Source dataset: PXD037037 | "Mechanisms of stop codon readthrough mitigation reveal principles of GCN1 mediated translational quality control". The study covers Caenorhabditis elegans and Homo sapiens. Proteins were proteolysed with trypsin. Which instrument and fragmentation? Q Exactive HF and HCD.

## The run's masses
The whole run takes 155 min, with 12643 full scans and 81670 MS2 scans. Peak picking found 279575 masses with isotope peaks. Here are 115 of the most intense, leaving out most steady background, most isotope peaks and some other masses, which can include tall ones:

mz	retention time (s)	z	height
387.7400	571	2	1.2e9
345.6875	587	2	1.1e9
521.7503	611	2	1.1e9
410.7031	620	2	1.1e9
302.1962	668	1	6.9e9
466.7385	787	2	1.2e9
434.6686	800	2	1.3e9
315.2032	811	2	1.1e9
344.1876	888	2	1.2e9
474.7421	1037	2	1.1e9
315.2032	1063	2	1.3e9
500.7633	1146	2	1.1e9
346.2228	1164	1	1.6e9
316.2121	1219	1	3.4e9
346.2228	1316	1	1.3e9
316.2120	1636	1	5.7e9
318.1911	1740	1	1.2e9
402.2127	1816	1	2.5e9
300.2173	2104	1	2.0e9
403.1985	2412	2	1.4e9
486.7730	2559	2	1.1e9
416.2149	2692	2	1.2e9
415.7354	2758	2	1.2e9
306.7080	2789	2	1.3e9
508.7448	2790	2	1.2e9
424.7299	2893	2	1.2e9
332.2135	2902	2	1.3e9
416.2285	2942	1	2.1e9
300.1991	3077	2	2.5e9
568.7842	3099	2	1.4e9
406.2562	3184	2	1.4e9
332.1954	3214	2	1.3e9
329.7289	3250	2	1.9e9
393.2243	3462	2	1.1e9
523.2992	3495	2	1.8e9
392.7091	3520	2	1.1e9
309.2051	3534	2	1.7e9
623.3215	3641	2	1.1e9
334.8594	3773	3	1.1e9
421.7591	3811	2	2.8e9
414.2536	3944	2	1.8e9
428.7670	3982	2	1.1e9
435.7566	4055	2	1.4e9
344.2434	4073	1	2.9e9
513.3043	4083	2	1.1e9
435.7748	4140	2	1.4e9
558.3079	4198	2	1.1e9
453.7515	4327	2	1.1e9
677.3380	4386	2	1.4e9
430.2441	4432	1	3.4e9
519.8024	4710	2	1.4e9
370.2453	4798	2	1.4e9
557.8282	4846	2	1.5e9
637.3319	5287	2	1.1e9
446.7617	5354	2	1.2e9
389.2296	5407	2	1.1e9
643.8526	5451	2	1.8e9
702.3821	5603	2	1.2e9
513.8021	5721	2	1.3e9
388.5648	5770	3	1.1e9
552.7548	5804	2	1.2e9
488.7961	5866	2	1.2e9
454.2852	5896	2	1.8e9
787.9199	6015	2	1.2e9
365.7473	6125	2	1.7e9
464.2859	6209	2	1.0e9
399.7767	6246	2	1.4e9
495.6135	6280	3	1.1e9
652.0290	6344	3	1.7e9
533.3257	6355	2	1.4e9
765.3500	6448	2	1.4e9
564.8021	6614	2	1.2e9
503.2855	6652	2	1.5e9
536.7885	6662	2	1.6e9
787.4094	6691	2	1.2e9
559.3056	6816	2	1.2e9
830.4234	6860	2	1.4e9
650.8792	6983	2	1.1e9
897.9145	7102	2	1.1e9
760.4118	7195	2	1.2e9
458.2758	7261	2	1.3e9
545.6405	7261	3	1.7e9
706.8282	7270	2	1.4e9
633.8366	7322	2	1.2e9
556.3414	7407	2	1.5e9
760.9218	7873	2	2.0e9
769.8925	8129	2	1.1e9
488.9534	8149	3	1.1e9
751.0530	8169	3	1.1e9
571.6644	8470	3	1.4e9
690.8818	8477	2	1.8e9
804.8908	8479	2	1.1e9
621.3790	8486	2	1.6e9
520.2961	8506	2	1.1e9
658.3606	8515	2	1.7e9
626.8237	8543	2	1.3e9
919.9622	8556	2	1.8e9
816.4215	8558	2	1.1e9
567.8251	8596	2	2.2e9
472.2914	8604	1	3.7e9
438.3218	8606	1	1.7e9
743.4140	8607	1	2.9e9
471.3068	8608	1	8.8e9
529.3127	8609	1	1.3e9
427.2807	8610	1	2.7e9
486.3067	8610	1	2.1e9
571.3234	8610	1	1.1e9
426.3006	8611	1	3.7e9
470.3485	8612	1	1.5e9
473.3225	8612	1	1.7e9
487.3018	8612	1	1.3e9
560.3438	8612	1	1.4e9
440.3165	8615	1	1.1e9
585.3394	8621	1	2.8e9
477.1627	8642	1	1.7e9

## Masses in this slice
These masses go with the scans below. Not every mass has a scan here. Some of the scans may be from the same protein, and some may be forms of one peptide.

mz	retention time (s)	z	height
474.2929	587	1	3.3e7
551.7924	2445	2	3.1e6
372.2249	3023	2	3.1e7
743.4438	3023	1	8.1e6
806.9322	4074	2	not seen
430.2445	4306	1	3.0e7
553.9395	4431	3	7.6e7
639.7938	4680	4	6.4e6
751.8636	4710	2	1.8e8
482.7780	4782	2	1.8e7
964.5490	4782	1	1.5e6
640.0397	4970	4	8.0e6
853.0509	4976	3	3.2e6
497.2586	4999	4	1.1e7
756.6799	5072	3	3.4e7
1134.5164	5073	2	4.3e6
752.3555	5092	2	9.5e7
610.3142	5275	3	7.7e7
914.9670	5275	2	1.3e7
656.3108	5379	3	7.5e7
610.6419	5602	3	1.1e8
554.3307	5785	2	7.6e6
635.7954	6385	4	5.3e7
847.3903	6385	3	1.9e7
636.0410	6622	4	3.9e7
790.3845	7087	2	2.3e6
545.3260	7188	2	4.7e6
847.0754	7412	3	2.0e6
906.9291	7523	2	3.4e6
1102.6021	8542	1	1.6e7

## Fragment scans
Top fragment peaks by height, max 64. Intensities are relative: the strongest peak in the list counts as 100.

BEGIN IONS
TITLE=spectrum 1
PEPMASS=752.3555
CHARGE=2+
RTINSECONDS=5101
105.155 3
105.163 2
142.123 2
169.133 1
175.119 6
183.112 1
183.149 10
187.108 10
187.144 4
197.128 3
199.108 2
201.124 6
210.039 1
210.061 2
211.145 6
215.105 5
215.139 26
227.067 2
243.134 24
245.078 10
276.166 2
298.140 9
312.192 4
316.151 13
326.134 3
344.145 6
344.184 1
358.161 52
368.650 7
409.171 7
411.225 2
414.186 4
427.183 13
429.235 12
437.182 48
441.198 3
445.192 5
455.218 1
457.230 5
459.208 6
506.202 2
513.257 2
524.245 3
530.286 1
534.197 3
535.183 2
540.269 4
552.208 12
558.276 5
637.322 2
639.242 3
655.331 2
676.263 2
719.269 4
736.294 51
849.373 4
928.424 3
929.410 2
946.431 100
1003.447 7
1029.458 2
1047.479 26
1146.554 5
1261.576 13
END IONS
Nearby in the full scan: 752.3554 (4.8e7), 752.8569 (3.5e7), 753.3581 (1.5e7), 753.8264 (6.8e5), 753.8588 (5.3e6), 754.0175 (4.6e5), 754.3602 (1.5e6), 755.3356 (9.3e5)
Candidates, best first: no confident match

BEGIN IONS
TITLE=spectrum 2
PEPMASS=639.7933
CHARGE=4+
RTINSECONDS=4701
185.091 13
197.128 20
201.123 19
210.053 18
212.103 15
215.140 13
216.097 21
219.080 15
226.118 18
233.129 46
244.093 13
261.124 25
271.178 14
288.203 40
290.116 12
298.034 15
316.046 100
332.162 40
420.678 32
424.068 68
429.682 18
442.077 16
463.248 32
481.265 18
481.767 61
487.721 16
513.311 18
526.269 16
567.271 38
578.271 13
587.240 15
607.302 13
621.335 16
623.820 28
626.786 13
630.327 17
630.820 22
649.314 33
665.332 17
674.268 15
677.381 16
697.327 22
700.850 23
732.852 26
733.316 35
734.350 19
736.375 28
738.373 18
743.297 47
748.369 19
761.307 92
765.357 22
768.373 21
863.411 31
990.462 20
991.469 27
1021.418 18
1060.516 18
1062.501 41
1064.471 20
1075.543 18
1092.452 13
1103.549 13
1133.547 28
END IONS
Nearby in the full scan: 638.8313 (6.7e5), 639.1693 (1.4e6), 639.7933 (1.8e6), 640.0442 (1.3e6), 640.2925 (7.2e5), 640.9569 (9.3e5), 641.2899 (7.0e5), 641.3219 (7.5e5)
Candidates, best first:
1) ADRDESSPYAAM[+15.9949]LAAQDVADRC[+57.0215]K: 0.99
Protein: Small ribosomal subunit protein uS11 (rps-14, P48150)
Fragment ions: y3 = 463.248, y4 = 578.271, y5 = 649.314, y6 = 748.369, y7 = 863.411, y8 = 991.469, y9 = 1062.501, y10 = 1133.547, y10(2+) = 567.271, y11(2+) = 623.820, y12(2+) = 697.327, y13(2+) = 732.852, y14(2+) = 768.373, b5 = 587.240, b6 = 674.268, b7 = 761.307, b8(2+) = 429.682, b9 = 1021.418, b10 = 1092.452, y2-17 = 290.116, y8-17(2+) = 487.721, y12-64(2+) = 665.332, y13-64(2+) = 700.850, y14-64(2+) = 736.375, b7-18 = 743.297, b8-18(2+) = 420.678, a7 = 733.316, a10 = 1064.471, internal PYA = 332.162

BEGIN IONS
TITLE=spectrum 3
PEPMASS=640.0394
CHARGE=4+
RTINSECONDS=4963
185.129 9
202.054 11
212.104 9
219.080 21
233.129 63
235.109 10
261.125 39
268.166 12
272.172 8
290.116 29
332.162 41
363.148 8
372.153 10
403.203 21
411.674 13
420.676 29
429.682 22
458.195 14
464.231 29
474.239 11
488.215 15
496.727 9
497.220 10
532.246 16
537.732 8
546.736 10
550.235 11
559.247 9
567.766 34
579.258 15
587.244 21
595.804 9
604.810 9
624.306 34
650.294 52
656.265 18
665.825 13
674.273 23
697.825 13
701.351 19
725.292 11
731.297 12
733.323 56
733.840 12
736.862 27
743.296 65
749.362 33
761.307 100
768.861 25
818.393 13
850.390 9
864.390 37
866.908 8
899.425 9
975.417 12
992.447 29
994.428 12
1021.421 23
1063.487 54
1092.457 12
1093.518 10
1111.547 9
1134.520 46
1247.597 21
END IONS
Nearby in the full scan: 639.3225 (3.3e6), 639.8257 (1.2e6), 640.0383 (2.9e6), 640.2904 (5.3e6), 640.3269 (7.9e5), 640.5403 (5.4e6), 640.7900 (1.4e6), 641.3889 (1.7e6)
Candidates, best first: no peptide assigned

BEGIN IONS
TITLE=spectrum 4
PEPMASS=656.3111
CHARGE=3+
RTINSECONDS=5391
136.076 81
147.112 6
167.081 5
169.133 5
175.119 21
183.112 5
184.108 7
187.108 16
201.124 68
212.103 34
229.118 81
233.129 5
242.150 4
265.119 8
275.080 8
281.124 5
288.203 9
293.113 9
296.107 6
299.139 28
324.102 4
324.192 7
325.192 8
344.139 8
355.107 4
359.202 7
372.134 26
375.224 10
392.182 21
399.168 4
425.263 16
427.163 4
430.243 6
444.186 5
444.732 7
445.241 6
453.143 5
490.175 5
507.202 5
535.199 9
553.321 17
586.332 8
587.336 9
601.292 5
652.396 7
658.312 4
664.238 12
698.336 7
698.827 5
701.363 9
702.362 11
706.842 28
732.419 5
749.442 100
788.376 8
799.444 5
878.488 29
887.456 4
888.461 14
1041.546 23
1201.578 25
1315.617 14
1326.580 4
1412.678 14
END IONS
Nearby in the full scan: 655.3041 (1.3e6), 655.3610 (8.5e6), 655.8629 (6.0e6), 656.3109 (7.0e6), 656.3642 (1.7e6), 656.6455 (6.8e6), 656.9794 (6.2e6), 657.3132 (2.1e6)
Candidates, best first:
1) DLDPNPGDLYPESLEHR: 0.45
2) none of these: 0.55
Protein: Protein Shroom2 (SHROOM2, Q13796, Homo sapiens), if the peptide is right
Fragment ions: y1 = 175.119, y11 = 1315.617, y11(2+) = 658.312, y12 = 1412.678, y12(2+) = 706.842, b2 = 229.118, b3 = 344.139, b12 = 1326.580, y12-17(2+) = 698.336, a2 = 201.124, internal DLY = 392.182, imm(Y) = 136.076

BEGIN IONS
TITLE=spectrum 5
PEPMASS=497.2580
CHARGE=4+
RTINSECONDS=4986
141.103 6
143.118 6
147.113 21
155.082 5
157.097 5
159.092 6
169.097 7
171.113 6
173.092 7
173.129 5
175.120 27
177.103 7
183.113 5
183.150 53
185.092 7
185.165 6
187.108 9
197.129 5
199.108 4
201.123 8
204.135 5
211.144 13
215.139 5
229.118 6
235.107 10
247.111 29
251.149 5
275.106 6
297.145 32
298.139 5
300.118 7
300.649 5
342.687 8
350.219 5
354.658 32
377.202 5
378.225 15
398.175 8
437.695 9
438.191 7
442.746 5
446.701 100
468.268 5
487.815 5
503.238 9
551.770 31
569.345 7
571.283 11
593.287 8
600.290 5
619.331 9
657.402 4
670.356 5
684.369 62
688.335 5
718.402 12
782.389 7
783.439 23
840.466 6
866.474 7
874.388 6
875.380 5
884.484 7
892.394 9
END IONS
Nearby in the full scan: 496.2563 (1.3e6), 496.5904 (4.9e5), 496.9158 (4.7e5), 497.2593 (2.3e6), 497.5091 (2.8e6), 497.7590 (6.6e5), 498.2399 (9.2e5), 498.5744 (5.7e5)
Candidates, best first:
1) IGRIEDVTPIPSDC[+57.0215]TR[+0.9840]R: 0.70
2) none of these: 0.30
Protein: Small ribosomal subunit protein uS11 (rps-14, P48150), if the peptide is right
Fragment ions: y1 = 175.120, y4 = 593.287, y4(2+) = 297.145, y5(2+) = 354.658, y6(2+) = 398.175, y7 = 892.394, y7(2+) = 446.701, y7(3+) = 298.139, y9(2+) = 551.770, b2 = 171.113, b5 = 569.345, b6 = 684.369, b6(2+) = 342.687, b7 = 783.439, b8 = 884.484, b8(2+) = 442.746, y7-18 = 874.388, y7-18(2+) = 437.695, y7-17(2+) = 438.191, b8-18 = 866.474, a2 = 143.118, internal PS-28 = 157.097, internal VT-28 = 173.129, internal VT-18 = 183.113, internal PI-28 = 183.150, internal PS = 185.092, internal TP = 199.108, internal VT = 201.123, internal PI = 211.144, internal PSD = 300.118

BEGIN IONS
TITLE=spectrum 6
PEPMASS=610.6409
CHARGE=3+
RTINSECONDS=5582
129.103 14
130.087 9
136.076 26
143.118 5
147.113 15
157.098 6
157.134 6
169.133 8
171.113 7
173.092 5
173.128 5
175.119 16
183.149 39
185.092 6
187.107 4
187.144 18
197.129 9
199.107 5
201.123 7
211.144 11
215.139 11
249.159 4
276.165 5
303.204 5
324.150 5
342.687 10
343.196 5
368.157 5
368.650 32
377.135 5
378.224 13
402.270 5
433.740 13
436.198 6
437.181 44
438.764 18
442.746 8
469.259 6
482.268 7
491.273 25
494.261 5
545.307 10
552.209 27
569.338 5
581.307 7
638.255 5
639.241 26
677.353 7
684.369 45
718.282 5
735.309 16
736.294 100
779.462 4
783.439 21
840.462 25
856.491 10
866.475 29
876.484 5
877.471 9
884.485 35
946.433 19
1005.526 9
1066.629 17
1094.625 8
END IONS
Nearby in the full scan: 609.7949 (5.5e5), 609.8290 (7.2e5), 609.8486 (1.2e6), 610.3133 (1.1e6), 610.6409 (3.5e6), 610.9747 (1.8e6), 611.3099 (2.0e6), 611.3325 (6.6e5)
Candidates, best first: unidentified

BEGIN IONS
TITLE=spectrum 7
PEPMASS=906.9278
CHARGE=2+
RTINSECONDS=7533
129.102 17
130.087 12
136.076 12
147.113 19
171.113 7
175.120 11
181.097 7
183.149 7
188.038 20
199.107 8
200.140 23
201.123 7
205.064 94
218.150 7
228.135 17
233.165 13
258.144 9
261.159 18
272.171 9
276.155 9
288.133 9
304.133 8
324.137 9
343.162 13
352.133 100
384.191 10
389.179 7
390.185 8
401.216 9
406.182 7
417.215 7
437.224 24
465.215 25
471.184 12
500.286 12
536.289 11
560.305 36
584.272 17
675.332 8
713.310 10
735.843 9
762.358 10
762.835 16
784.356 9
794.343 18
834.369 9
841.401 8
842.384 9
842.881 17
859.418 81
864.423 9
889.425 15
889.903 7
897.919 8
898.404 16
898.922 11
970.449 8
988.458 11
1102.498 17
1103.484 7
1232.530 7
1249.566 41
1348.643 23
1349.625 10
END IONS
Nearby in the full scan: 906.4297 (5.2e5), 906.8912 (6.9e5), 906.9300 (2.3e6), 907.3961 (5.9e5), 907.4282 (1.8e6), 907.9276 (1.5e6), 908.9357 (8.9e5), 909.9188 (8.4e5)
Candidates, best first:
1) GM[+15.9949]FLVFNEPSDGNIEK: 0.99
Protein: Uncharacterized protein (CELE_K07A1.17, Q09EE6)
Fragment ions: y1 = 147.113, y2 = 276.155, y5 = 560.305, y6 = 675.332, y7 = 762.358, y8 = 859.418, y9 = 988.458, y10 = 1102.498, y11 = 1249.566, y12 = 1348.643, b2 = 205.064, b3 = 352.133, b4 = 465.215, y1-18 = 129.102, y1-17 = 130.087, y2-18 = 258.144, y8-18 = 841.401, y8-17 = 842.384, y9-18 = 970.449, y11-17 = 1232.530, b3-64 = 288.133, b4-64 = 401.216, b5-64 = 500.286, a3 = 324.137, a4 = 437.224, p-18(2+) = 897.919, p-17(2+) = 898.404, internal NI-28 = 200.140, internal NI = 228.135, internal FL-28 = 233.165, internal FL = 261.159, internal PSDGN = 471.184

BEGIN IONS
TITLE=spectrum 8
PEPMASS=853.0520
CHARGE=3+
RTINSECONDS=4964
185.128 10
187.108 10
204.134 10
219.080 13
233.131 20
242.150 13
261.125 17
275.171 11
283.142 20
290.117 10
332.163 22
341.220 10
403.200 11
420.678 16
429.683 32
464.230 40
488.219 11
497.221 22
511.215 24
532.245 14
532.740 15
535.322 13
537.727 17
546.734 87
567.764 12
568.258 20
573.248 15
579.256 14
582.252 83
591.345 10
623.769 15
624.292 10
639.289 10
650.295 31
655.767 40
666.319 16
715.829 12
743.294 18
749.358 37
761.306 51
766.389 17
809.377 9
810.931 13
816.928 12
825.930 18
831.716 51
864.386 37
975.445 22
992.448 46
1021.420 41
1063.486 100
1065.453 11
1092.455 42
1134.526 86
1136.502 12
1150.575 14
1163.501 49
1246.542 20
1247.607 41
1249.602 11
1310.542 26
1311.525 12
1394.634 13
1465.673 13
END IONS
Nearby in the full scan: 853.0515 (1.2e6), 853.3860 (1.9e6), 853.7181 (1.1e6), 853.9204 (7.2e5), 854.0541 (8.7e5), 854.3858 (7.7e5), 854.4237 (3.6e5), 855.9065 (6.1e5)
Against scan 2, the neutral mass is about 0.99 Da heavier. Shared peaks include scan 2's b7, b8(2+), b9 and b10. Moved by the same mass: that scan's y3 to 464.230, y4 to 579.256, y5 to 650.295, y6 to 749.358, y7 to 864.386.
Candidates, best first:
1) ADRDESSPYAAM[+15.9949]LAAQDVADR[+0.9840]C[+57.0215]K: 0.90
Protein: Small ribosomal subunit protein uS11 (rps-14, P48150)
Fragment ions: y3 = 464.230, y4 = 579.256, y5 = 650.295, y6 = 749.358, y7 = 864.386, y8 = 992.448, y9 = 1063.486, y9(2+) = 532.245, y10 = 1134.526, y10(2+) = 567.764, y11 = 1247.607, y12 = 1394.634, y13 = 1465.673, b7 = 761.306, b8(2+) = 429.683, b9 = 1021.420, b9(2+) = 511.215, b10 = 1092.455, b10(2+) = 546.734, b11 = 1163.501, b11(2+) = 582.252, b12 = 1310.542, b12(2+) = 655.767, y2-17 = 290.117, y8-17(2+) = 488.219, b7-18 = 743.294, b8-18(2+) = 420.678, b10-18(2+) = 537.727, b11-18(2+) = 573.248, b12-64 = 1246.542, p-64(3+) = 831.716, internal LA = 185.128, internal AM[+15.9949] = 219.080, internal PY-28 = 233.131, internal PY = 261.125, internal PYA = 332.163, internal PYAA = 403.200

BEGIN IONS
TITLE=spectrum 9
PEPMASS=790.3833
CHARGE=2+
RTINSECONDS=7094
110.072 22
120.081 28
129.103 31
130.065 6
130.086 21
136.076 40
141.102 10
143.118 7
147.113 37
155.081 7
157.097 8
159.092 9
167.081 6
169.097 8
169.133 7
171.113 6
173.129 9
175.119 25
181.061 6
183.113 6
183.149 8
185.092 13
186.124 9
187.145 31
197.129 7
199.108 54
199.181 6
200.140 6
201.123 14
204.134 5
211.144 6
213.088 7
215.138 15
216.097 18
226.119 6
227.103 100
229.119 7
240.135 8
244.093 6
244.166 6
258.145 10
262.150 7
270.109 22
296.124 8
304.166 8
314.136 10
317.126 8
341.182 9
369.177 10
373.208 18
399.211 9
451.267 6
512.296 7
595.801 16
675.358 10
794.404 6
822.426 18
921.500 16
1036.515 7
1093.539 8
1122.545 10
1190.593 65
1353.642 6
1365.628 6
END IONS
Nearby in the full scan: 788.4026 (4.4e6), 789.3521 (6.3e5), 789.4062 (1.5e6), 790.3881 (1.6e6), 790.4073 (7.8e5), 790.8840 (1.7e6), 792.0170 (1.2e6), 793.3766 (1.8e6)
Candidates, best first:
1) TIDQGGDVLDDYIR: 0.90
Protein: Uncharacterized protein ZK632.2 (ZK632.2, P34648)
Fragment ions: y1 = 175.119, y3 = 451.267, y6 = 794.404, y10 = 1122.545, y12 = 1365.628, b2 = 215.138, b2-18 = 197.129, a2 = 187.145, imm(Y) = 136.076

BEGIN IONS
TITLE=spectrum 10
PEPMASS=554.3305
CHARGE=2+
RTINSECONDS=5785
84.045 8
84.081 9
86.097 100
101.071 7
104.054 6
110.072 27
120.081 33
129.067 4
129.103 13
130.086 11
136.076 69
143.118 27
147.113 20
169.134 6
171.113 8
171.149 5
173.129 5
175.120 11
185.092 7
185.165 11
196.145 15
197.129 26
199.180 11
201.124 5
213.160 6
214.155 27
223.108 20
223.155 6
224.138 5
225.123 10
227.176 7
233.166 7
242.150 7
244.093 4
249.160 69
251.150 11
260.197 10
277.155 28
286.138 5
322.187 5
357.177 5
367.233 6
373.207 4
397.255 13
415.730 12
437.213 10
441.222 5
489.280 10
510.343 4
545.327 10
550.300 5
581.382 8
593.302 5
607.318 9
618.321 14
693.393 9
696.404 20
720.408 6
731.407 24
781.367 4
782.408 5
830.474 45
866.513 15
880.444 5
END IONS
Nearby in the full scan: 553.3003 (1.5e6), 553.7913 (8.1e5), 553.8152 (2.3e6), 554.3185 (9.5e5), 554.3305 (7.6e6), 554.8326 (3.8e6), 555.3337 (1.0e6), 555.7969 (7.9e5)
Candidates, best first:
1) QLGIN[+0.9840]ALHIK: 0.99
Protein: Small ribosomal subunit protein uS11 (rps-14, P48150)
Fragment ions: y1 = 147.113, y2 = 260.197, y3 = 397.255, y4 = 510.343, y5 = 581.382, y6 = 696.404, y8 = 866.513, b2 = 242.150, y1-18 = 129.103, y1-17 = 130.086, b2-18 = 224.138, b2-17 = 225.123, b7-18 = 693.393, b8-18(2+) = 415.730, a1 = 101.071, a2 = 214.155, p-18(2+) = 545.327, internal GIN[+0.9840] = 286.138, internal ALH = 322.187, internal GIN[+0.9840]A = 357.177, internal N[+0.9840]ALH = 437.213, imm(Q-17) = 84.045, imm(K-17) = 84.081, imm(L/I) = 86.097, imm(H) = 110.072

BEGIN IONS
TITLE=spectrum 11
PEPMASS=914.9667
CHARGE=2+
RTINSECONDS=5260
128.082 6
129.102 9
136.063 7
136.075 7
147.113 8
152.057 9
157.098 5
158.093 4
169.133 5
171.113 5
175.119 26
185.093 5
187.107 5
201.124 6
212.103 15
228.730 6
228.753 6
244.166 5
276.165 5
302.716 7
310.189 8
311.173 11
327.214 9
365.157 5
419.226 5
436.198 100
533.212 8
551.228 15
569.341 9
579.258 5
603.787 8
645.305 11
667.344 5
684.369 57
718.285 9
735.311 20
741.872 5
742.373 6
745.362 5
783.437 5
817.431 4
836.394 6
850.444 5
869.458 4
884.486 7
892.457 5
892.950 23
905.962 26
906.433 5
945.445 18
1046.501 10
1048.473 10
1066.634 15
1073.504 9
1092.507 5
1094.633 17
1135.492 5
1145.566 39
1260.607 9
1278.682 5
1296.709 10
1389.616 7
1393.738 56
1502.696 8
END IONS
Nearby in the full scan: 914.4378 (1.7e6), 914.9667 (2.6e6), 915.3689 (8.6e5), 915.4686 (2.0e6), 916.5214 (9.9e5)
Candidates, best first:
1) IGRIEDVTPIPSDC[+57.0215]TR: 0.99
Protein: Small ribosomal subunit protein uS11 (rps-14, P48150)
Fragment ions: y1 = 175.119, y2 = 276.165, y3 = 436.198, y4 = 551.228, y6 = 735.311, y8 = 945.445, y9 = 1046.501, y10 = 1145.566, y11 = 1260.607, y12 = 1389.616, y13 = 1502.696, b2 = 171.113, b3 = 327.214, b5 = 569.341, b6 = 684.369, b7 = 783.437, b8 = 884.486, b10 = 1094.633, b13 = 1393.738, y1-17 = 158.093, y4-18 = 533.212, y6-17 = 718.285, b3-17 = 310.189, b6-17 = 667.344, a10 = 1066.634, p-18(2+) = 905.962, internal PS-28 = 157.098, internal PS = 185.093, internal VT = 201.124

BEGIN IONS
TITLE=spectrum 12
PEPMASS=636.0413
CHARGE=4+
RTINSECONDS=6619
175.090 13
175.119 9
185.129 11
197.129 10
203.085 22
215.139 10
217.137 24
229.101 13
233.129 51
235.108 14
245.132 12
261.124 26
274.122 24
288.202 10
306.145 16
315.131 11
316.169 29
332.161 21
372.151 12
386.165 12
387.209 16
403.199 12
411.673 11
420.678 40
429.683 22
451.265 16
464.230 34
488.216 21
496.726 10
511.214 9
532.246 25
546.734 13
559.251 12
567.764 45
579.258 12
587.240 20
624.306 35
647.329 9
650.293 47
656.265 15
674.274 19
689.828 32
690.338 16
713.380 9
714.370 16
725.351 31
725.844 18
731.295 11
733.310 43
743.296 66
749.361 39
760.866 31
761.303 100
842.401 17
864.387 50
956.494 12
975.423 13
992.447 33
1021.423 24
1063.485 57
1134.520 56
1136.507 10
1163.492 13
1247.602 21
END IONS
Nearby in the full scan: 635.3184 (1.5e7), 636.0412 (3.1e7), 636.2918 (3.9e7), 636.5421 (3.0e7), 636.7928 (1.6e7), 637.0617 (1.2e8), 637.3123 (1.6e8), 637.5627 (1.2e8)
Candidates, best first: unknown

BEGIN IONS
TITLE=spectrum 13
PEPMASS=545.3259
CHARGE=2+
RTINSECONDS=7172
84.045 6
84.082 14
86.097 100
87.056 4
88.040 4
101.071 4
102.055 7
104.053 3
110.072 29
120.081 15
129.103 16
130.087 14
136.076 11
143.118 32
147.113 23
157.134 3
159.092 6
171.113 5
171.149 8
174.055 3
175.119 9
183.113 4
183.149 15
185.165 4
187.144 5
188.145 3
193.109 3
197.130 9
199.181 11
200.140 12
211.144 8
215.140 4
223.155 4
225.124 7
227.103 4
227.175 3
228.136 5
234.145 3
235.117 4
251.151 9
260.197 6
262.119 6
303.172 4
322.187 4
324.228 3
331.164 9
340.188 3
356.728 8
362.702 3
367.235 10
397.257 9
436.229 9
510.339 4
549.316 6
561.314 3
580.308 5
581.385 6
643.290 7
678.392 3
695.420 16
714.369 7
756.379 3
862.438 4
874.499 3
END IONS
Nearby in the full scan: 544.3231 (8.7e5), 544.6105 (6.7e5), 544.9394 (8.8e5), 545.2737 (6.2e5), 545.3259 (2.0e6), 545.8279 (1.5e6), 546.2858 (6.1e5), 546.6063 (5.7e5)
Relative to scan 10, the neutral mass is about 18.01 Da lighter. Shared peaks include that scan's y1, y2, y3 and y4.
Candidates, best first:
1) [-17.0265]-QLGINALHIK: 0.99
Protein: Small ribosomal subunit protein uS11 (rps-14, P48150)
Fragment ions: y1 = 147.113, y2 = 260.197, y3 = 397.257, y4 = 510.339, y6 = 695.420, b2 = 225.124, b6 = 580.308, y1-18 = 129.103, y1-17 = 130.087, y6-17 = 678.392, a1 = 84.045, a2 = 197.130, internal LG-28 = 143.118, internal LG = 171.113, internal IN-28 = 200.140, internal LH-28 = 223.155, internal IN = 228.136, internal LH = 251.151, internal ALH = 322.187, internal NALH = 436.229, imm(K-17) = 84.082, imm(L/I) = 86.097, imm(N) = 87.056, imm(Q) = 101.071, imm(H) = 110.072

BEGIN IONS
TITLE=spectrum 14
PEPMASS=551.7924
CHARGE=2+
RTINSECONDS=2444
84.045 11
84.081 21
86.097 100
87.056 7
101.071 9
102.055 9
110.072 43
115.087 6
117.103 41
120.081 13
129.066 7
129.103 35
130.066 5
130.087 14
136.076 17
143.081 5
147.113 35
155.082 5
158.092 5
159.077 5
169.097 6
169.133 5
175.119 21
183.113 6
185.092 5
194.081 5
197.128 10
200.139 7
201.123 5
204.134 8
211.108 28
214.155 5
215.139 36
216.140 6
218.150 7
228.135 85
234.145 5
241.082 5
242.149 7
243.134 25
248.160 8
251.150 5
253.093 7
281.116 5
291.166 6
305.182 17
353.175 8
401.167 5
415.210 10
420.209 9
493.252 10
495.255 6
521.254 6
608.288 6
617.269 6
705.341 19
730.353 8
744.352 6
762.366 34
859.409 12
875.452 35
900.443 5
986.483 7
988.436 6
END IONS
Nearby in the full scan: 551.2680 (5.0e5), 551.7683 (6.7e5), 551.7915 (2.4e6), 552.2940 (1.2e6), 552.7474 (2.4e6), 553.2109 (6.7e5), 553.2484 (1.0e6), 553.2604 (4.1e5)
Candidates, best first:
1) VQLGPSTDGTK: 0.99
Protein: Cytochrome OXidase assembly protein (cox-18, Q9N356)
Fragment ions: y1 = 147.113, y2 = 248.160, y3 = 305.182, y4 = 420.209, y5 = 521.254, y6 = 608.288, y7 = 705.341, y7(2+) = 353.175, y8 = 762.366, y9 = 875.452, b2 = 228.135, y1-18 = 129.103, y1-17 = 130.087, y8-18 = 744.352, y10-17 = 986.483, y10-18(2+) = 493.252, b2-17 = 211.108, a2 = 200.139, internal GP = 155.082, internal GT = 159.077, internal PS = 185.092, internal QL-28 = 214.155, internal QL = 242.149, internal PSTD = 401.167, imm(Q-17) = 84.045, imm(K-17) = 84.081, imm(L/I) = 86.097, imm(Q) = 101.071

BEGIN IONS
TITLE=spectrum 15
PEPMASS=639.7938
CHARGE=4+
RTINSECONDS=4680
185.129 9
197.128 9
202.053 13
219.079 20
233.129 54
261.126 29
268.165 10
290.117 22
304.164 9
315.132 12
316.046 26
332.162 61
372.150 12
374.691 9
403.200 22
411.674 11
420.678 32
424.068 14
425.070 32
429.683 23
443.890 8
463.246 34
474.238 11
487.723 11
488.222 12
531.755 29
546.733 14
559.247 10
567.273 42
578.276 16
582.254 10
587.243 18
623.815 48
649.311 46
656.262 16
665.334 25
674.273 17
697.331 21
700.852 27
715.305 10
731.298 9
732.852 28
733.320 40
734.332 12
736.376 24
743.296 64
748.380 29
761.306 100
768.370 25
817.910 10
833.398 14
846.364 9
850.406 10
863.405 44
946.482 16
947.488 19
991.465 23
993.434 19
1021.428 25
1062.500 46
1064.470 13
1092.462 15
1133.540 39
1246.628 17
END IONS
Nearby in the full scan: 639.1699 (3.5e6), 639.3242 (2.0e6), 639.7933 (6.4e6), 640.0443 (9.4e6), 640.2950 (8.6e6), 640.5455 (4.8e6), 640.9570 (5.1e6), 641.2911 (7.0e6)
Same precursor as scan 2 and at about the same time. The peaks in common include that scan's y8, y9, y10, y10(2+), y11(2+), y12(2+), y13(2+) and y14(2+).
Candidates, best first:
1) ADRDESSPYAAM[+15.9949]LAAQDVADRC[+57.0215]K: 0.99
Protein: Small ribosomal subunit protein uS11 (rps-14, P48150)
Fragment ions: y3 = 463.246, y4 = 578.276, y5 = 649.311, y6 = 748.380, y6(2+) = 374.691, y7 = 863.405, y8 = 991.465, y9 = 1062.500, y9(2+) = 531.755, y10 = 1133.540, y10(2+) = 567.273, y11 = 1246.628, y11(2+) = 623.815, y12(2+) = 697.331, y13(2+) = 732.852, y14(2+) = 768.370, b5 = 587.243, b6 = 674.273, b7 = 761.306, b8(2+) = 429.683, b9 = 1021.428, b10 = 1092.462, b10(2+) = 546.733, b11(2+) = 582.254, y2-17 = 290.117, y8-17(2+) = 487.723, y12-64(2+) = 665.334, y13-64(2+) = 700.852, y14-64(2+) = 736.376, b6-18 = 656.262, b7-18 = 743.296, b7-18(2+) = 372.150, b8-18(2+) = 420.678, a5 = 559.247, a9 = 993.434, a10 = 1064.470, internal LA = 185.129, internal AM[+15.9949] = 219.079, internal PY-28 = 233.129, internal PY = 261.126, internal AQD = 315.132, internal PYA = 332.162, internal PYAA = 403.200, y8-17(2+) M+1 = 488.222

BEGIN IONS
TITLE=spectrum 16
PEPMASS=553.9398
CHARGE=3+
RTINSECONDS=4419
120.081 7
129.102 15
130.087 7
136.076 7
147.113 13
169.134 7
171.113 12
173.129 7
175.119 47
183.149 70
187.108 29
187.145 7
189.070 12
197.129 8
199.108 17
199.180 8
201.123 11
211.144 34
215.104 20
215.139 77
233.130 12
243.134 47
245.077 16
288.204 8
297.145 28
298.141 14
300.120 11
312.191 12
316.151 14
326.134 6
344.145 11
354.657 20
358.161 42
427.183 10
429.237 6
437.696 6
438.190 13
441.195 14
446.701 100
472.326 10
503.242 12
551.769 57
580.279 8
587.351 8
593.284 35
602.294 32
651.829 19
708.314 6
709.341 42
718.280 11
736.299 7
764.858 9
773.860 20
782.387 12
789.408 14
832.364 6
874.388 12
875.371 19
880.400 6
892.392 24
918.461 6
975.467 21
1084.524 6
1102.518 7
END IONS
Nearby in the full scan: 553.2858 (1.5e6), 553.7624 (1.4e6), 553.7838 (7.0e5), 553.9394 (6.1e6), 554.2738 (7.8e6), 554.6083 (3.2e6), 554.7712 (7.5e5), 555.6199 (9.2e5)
Candidates, best first: unassigned

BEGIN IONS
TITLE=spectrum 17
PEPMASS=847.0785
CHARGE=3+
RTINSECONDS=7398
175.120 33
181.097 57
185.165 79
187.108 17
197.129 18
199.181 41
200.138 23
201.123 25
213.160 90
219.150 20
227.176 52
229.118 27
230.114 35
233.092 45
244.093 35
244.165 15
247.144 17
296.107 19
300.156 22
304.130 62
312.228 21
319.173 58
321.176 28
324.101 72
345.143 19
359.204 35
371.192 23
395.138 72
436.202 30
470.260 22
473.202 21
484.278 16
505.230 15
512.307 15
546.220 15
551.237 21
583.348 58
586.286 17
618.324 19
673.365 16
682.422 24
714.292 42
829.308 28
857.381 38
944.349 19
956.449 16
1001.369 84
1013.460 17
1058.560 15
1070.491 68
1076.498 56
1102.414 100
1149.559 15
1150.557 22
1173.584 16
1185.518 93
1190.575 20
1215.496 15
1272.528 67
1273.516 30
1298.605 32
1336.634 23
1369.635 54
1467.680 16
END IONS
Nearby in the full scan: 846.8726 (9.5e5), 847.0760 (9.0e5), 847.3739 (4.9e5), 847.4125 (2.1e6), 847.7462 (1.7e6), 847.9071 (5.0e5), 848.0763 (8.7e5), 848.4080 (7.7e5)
Candidates, best first:
1) VIVEAAVTQDQLGITGDDYDDSSK: 0.99
Protein: Actin-depolymerizing factor 1, isoforms a/b (F53E2.2, Q07750)
Fragment ions: y3 = 321.176, y4 = 436.202, y5 = 551.237, y6 = 714.292, y7 = 829.308, y8 = 944.349, y9 = 1001.369, y10 = 1102.414, y11 = 1215.496, y12 = 1272.528, b2 = 213.160, b3 = 312.228, b5 = 512.307, b6 = 583.348, b7 = 682.422, a2 = 185.165, internal VEA = 300.156, internal TQD = 345.143, internal VEAA = 371.192, internal TQDQ = 473.202

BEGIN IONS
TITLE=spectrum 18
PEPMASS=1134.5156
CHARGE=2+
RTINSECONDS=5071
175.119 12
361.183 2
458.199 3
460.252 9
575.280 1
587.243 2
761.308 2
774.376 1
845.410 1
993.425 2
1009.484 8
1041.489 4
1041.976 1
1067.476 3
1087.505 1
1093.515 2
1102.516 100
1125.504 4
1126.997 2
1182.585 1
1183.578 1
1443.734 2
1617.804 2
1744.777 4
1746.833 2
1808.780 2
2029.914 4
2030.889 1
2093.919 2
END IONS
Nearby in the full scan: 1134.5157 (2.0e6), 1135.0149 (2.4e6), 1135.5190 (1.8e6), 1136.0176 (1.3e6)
Compared with scan 2, this peptide measures about 288.13 Da lighter. Shared peaks include scan 2's b5 and b7. Moved by the same mass: scan 2's y3 to 175.119 (y1 here), y5 to 361.183 (y3 here), y6 to 460.252 (y4 here), y7 to 575.280 (y5 here), y9 to 774.376 (y7 here).
Candidates, best first:
1) ADRDESSPYAAM[+15.9949]LAAQDVADR: 0.99
Protein: Small ribosomal subunit protein uS11 (rps-14, P48150)
Fragment ions: y1 = 175.119, y3 = 361.183, y4 = 460.252, y5 = 575.280, y7 = 774.376, y8 = 845.410, y19(2+) = 1041.489, b4 = 458.199, b5 = 587.243, b7 = 761.308, b17 = 1808.780, b20 = 2093.919, y14-64 = 1443.734, y17-64 = 1746.833, y19-64(2+) = 1009.484, b17-64 = 1744.777, b20-64 = 2029.914, p-64(2+) = 1102.516, p-18(2+) = 1125.504

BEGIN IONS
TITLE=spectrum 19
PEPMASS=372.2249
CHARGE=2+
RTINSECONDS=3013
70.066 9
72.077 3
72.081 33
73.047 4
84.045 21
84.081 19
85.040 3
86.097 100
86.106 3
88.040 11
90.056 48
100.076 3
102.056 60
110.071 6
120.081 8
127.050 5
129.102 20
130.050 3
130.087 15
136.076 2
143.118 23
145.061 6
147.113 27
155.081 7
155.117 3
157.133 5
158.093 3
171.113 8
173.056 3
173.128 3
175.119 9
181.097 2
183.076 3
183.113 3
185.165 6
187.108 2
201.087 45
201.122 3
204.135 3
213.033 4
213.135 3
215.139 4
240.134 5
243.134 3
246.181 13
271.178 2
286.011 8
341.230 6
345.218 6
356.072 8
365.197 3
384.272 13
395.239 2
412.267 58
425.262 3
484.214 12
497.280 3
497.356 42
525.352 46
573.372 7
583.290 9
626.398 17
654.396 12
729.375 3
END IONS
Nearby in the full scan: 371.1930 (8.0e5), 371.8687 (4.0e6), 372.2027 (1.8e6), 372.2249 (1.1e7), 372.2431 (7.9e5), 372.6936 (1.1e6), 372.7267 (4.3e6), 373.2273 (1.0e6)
Candidates, best first:
1) RLAALEA: 0.85
2) none of these: 0.15
Protein: Probable ATP synthase subunit g 1, mitochondrial (asg-1, P90921) (or a close relative)
Fragment ions: y1 = 90.056, b3 = 341.230, b4 = 412.267, b5 = 525.352, b6 = 654.396, y2-18 = 201.087, b4-17 = 395.239, a4 = 384.272, a5 = 497.356, a6 = 626.398, imm(E-18) = 84.045, imm(L/I) = 86.097, imm(E) = 102.056

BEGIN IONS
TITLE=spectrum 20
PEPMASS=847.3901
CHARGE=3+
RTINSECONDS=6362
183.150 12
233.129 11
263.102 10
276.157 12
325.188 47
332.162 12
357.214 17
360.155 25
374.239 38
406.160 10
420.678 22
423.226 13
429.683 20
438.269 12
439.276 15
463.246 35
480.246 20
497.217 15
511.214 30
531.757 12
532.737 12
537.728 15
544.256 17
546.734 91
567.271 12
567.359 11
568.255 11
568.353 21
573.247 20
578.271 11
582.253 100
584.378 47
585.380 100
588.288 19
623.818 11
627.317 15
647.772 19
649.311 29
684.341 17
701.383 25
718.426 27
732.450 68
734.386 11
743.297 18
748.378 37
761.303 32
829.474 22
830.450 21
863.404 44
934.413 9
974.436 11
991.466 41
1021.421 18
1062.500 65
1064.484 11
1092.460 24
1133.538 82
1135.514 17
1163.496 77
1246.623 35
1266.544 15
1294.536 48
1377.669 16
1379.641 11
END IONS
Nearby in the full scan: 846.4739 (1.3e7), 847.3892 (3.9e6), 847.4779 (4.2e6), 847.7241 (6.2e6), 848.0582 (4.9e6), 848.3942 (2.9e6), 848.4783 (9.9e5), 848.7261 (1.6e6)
Relative to scan 2, the neutral mass is about 16.00 Da lighter. Shared peaks include scan 2's y5, y6, y7, y8, y9, y10, y10(2+) and y11(2+).
Candidates, best first:
1) ADRDESSPYAAMLAAQDVADRC[+57.0215]K: 0.99
Protein: Small ribosomal subunit protein uS11 (rps-14, P48150)
Fragment ions: y3 = 463.246, y4 = 578.271, y5 = 649.311, y6 = 748.378, y7 = 863.404, y8 = 991.466, y9 = 1062.500, y9(2+) = 531.757, y10 = 1133.538, y10(2+) = 567.271, y11 = 1246.623, y11(2+) = 623.818, y12 = 1377.669, b7 = 761.303, b8(2+) = 429.683, b9 = 1021.421, b9(2+) = 511.214, b10 = 1092.460, b10(2+) = 546.734, b11 = 1163.496, b11(2+) = 582.253, b12 = 1294.536, b12(2+) = 647.772, y8-17 = 974.436, b7-18 = 743.297, b8-18(2+) = 420.678, b10-18(2+) = 537.728, b11-18(2+) = 573.247, a12 = 1266.544, internal PYA = 332.162

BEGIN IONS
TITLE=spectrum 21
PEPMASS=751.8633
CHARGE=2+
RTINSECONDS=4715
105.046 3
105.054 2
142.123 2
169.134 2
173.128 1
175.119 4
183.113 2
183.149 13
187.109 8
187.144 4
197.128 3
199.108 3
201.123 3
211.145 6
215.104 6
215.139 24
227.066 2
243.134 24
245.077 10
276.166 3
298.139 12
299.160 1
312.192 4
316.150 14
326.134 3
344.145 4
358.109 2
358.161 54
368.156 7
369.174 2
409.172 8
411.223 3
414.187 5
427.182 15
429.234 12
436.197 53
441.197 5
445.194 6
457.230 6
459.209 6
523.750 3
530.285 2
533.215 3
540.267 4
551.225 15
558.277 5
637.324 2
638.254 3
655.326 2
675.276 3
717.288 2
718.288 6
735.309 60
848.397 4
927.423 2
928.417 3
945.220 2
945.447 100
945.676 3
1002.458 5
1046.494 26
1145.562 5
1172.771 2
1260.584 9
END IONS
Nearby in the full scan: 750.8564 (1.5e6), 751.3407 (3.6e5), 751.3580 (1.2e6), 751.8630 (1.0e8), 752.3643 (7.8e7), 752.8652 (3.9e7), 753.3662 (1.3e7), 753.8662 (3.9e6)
Against scan 11, the neutral mass is about 326.21 Da lighter. The peaks in common include scan 11's y2, y3, y4, y6, y8, y9, y10 and y11. Shifted by that mass: scan 11's b5 to 243.134 (b2 here), b6 to 358.161 (b3 here), b7 to 457.230 (b4 here), b8 to 558.277 (b5 here).
Candidates, best first:
1) IEDVTPIPSDC[+57.0215]TR: 0.99
Protein: Small ribosomal subunit protein uS11 (rps-14, P48150)
Fragment ions: y1 = 175.119, y2 = 276.166, y3 = 436.197, y4 = 551.225, y5 = 638.254, y6 = 735.309, y6(2+) = 368.156, y7 = 848.397, y8 = 945.447, y9 = 1046.494, y9(2+) = 523.750, y10 = 1145.562, y11 = 1260.584, b2 = 243.134, b3 = 358.161, b4 = 457.230, b5 = 558.277, b6 = 655.326, y4-18 = 533.215, y6-17 = 718.288, y8-17 = 928.417, b5-18 = 540.267, b6-18 = 637.324, a2 = 215.139, a4 = 429.234, a5 = 530.285, internal VT-28 = 173.128, internal VT-18 = 183.113, internal PI-28 = 183.149, internal DV-28 = 187.109, internal TP = 199.108, internal VT = 201.123, internal PI = 211.145, internal DV = 215.104, internal ED-18 = 227.066, internal ED = 245.077, internal DVT-18 = 298.139, internal TPI = 312.192, internal DVT = 316.150, internal EDV-18 = 326.134, internal EDV = 344.145, internal EDVT = 445.194

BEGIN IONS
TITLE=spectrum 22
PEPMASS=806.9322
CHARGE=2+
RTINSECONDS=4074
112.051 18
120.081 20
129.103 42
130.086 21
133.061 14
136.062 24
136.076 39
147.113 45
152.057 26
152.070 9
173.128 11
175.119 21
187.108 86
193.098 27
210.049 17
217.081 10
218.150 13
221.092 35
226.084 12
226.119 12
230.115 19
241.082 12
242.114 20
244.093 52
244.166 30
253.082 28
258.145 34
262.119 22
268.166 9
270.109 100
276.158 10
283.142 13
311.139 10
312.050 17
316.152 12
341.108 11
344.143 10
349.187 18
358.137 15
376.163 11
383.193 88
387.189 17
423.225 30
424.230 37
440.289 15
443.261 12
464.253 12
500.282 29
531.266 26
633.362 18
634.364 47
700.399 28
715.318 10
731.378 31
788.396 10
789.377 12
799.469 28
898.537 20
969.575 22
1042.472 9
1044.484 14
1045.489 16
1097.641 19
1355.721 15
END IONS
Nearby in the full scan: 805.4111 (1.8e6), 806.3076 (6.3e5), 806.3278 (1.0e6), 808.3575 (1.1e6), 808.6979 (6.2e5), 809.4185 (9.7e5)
Candidates, best first:
1) AK[+58.0055]EEQAVVSLGPQAK: 0.75
2) none of these: 0.25
Protein: Small ribosomal subunit protein uS11 (rps-14, P48150), if the peptide is right
Fragment ions: y1 = 147.113, y2 = 218.150, y4 = 443.261, y5 = 500.282, y7 = 700.399, y8 = 799.469, y9 = 898.537, y10 = 969.575, y11 = 1097.641, y13 = 1355.721, b2 = 258.145, b3 = 387.189, b6 = 715.318, y1-18 = 129.103, y1-17 = 130.086, internal LGP = 268.166, internal GPQ = 283.142

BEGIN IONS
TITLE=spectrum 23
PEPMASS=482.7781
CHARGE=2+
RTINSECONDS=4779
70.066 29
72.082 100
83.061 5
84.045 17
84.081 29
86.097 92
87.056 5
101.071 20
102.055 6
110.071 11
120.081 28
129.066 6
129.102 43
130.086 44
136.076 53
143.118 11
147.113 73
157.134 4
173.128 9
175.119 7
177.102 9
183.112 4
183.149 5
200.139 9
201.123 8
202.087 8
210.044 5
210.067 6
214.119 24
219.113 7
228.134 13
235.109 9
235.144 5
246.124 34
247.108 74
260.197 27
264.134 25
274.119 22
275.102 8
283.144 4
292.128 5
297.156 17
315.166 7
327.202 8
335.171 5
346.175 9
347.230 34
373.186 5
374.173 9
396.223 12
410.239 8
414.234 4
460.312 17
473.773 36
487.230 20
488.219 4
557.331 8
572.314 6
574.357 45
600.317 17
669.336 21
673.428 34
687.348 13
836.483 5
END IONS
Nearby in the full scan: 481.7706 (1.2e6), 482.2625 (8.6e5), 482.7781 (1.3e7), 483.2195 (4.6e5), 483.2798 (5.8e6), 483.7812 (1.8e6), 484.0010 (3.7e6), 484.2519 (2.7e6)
Candidates, best first:
1) QYVNLSIK: 0.99
Protein: Probable ATP synthase subunit g 1, mitochondrial (asg-1, P90921)
Fragment ions: y1 = 147.113, y2 = 260.197, y3 = 347.230, y4 = 460.312, y5 = 574.357, y6 = 673.428, y7 = 836.483, b2 = 292.128, y1-18 = 129.102, y1-17 = 130.086, y5-17 = 557.331, y7-17(2+) = 410.239, b2-18 = 274.119, b2-17 = 275.102, b3-18 = 373.186, b3-17 = 374.173, b4-18 = 487.230, b4-17 = 488.219, b5-18 = 600.317, b6-18 = 687.348, a1 = 101.071, a2 = 264.134, p-18(2+) = 473.773, internal LS-28 = 173.128, internal LS-18 = 183.112, internal NL-28 = 200.139, internal LS = 201.123, internal VN = 214.119, internal NL = 228.134, internal NLS-18 = 297.156, internal NLS = 315.166, internal VNL = 327.202, internal VNLS = 414.234, imm(V) = 72.082, imm(Q-17) = 84.045, imm(K-17) = 84.081, imm(L/I) = 86.097, imm(N) = 87.056, imm(Y) = 136.076

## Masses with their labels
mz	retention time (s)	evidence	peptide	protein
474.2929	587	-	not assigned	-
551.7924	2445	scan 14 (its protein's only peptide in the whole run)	VQLGPSTDGTK	cox-18 (rests on one peptide)
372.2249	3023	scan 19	RLAALEA	asg-1 (or a close relative)
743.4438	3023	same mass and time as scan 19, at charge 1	RLAALEA	asg-1 (or a close relative)
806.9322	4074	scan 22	AK[+58.0055]EEQAVVSLGPQAK (uncertain)	rps-14, if the peptide is right
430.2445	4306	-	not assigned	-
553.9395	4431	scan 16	not assigned	-
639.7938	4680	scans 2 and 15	ADRDESSPYAAM[+15.9949]LAAQDVADRC[+57.0215]K	rps-14
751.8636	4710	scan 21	IEDVTPIPSDC[+57.0215]TR	rps-14
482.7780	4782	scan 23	QYVNLSIK	asg-1
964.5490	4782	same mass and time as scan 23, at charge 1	QYVNLSIK	asg-1
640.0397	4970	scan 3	not assigned	-
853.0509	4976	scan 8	ADRDESSPYAAM[+15.9949]LAAQDVADR[+0.9840]C[+57.0215]K	rps-14
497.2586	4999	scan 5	IGRIEDVTPIPSDC[+57.0215]TR[+0.9840]R (uncertain)	rps-14, if the peptide is right
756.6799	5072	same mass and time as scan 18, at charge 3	ADRDESSPYAAM[+15.9949]LAAQDVADR	rps-14
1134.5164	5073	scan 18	ADRDESSPYAAM[+15.9949]LAAQDVADR	rps-14
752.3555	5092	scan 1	not assigned	-
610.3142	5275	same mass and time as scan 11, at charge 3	IGRIEDVTPIPSDC[+57.0215]TR	rps-14
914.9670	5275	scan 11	IGRIEDVTPIPSDC[+57.0215]TR	rps-14
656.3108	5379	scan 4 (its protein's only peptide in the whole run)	DLDPNPGDLYPESLEHR (only a guess)	SHROOM2, if the peptide is right (rests on one peptide)
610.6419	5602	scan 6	not assigned	-
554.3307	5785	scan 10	QLGIN[+0.9840]ALHIK	rps-14
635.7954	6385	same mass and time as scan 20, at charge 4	ADRDESSPYAAMLAAQDVADRC[+57.0215]K	rps-14
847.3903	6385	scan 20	ADRDESSPYAAMLAAQDVADRC[+57.0215]K	rps-14
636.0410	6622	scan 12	not assigned	-
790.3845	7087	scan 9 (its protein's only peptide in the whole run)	TIDQGGDVLDDYIR	ZK632.2 (rests on one peptide)
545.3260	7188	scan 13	[-17.0265]-QLGINALHIK	rps-14
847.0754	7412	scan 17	VIVEAAVTQDQLGITGDDYDDSSK	F53E2.2
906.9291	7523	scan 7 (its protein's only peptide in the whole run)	GM[+15.9949]FLVFNEPSDGNIEK	Uncharacterized protein (Q09EE6) (rests on one peptide)
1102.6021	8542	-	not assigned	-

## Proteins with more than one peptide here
- Scans 2, 8, 10, 11, 13, 15, 18, 20 and 21: 5 peptides of Small ribosomal subunit protein uS11 (rps-14, P48150). These scans cover residues 65-97 and 127-142 of its 152 residues. Scans 5 and 22 may belong here too.
- Scans 19 and 23: 2 peptides of Probable ATP synthase subunit g 1, mitochondrial (asg-1, P90921). These scans cover residues 68-75 and 125-131 of its 131 residues. 1 of the peptides could also come from a close relative.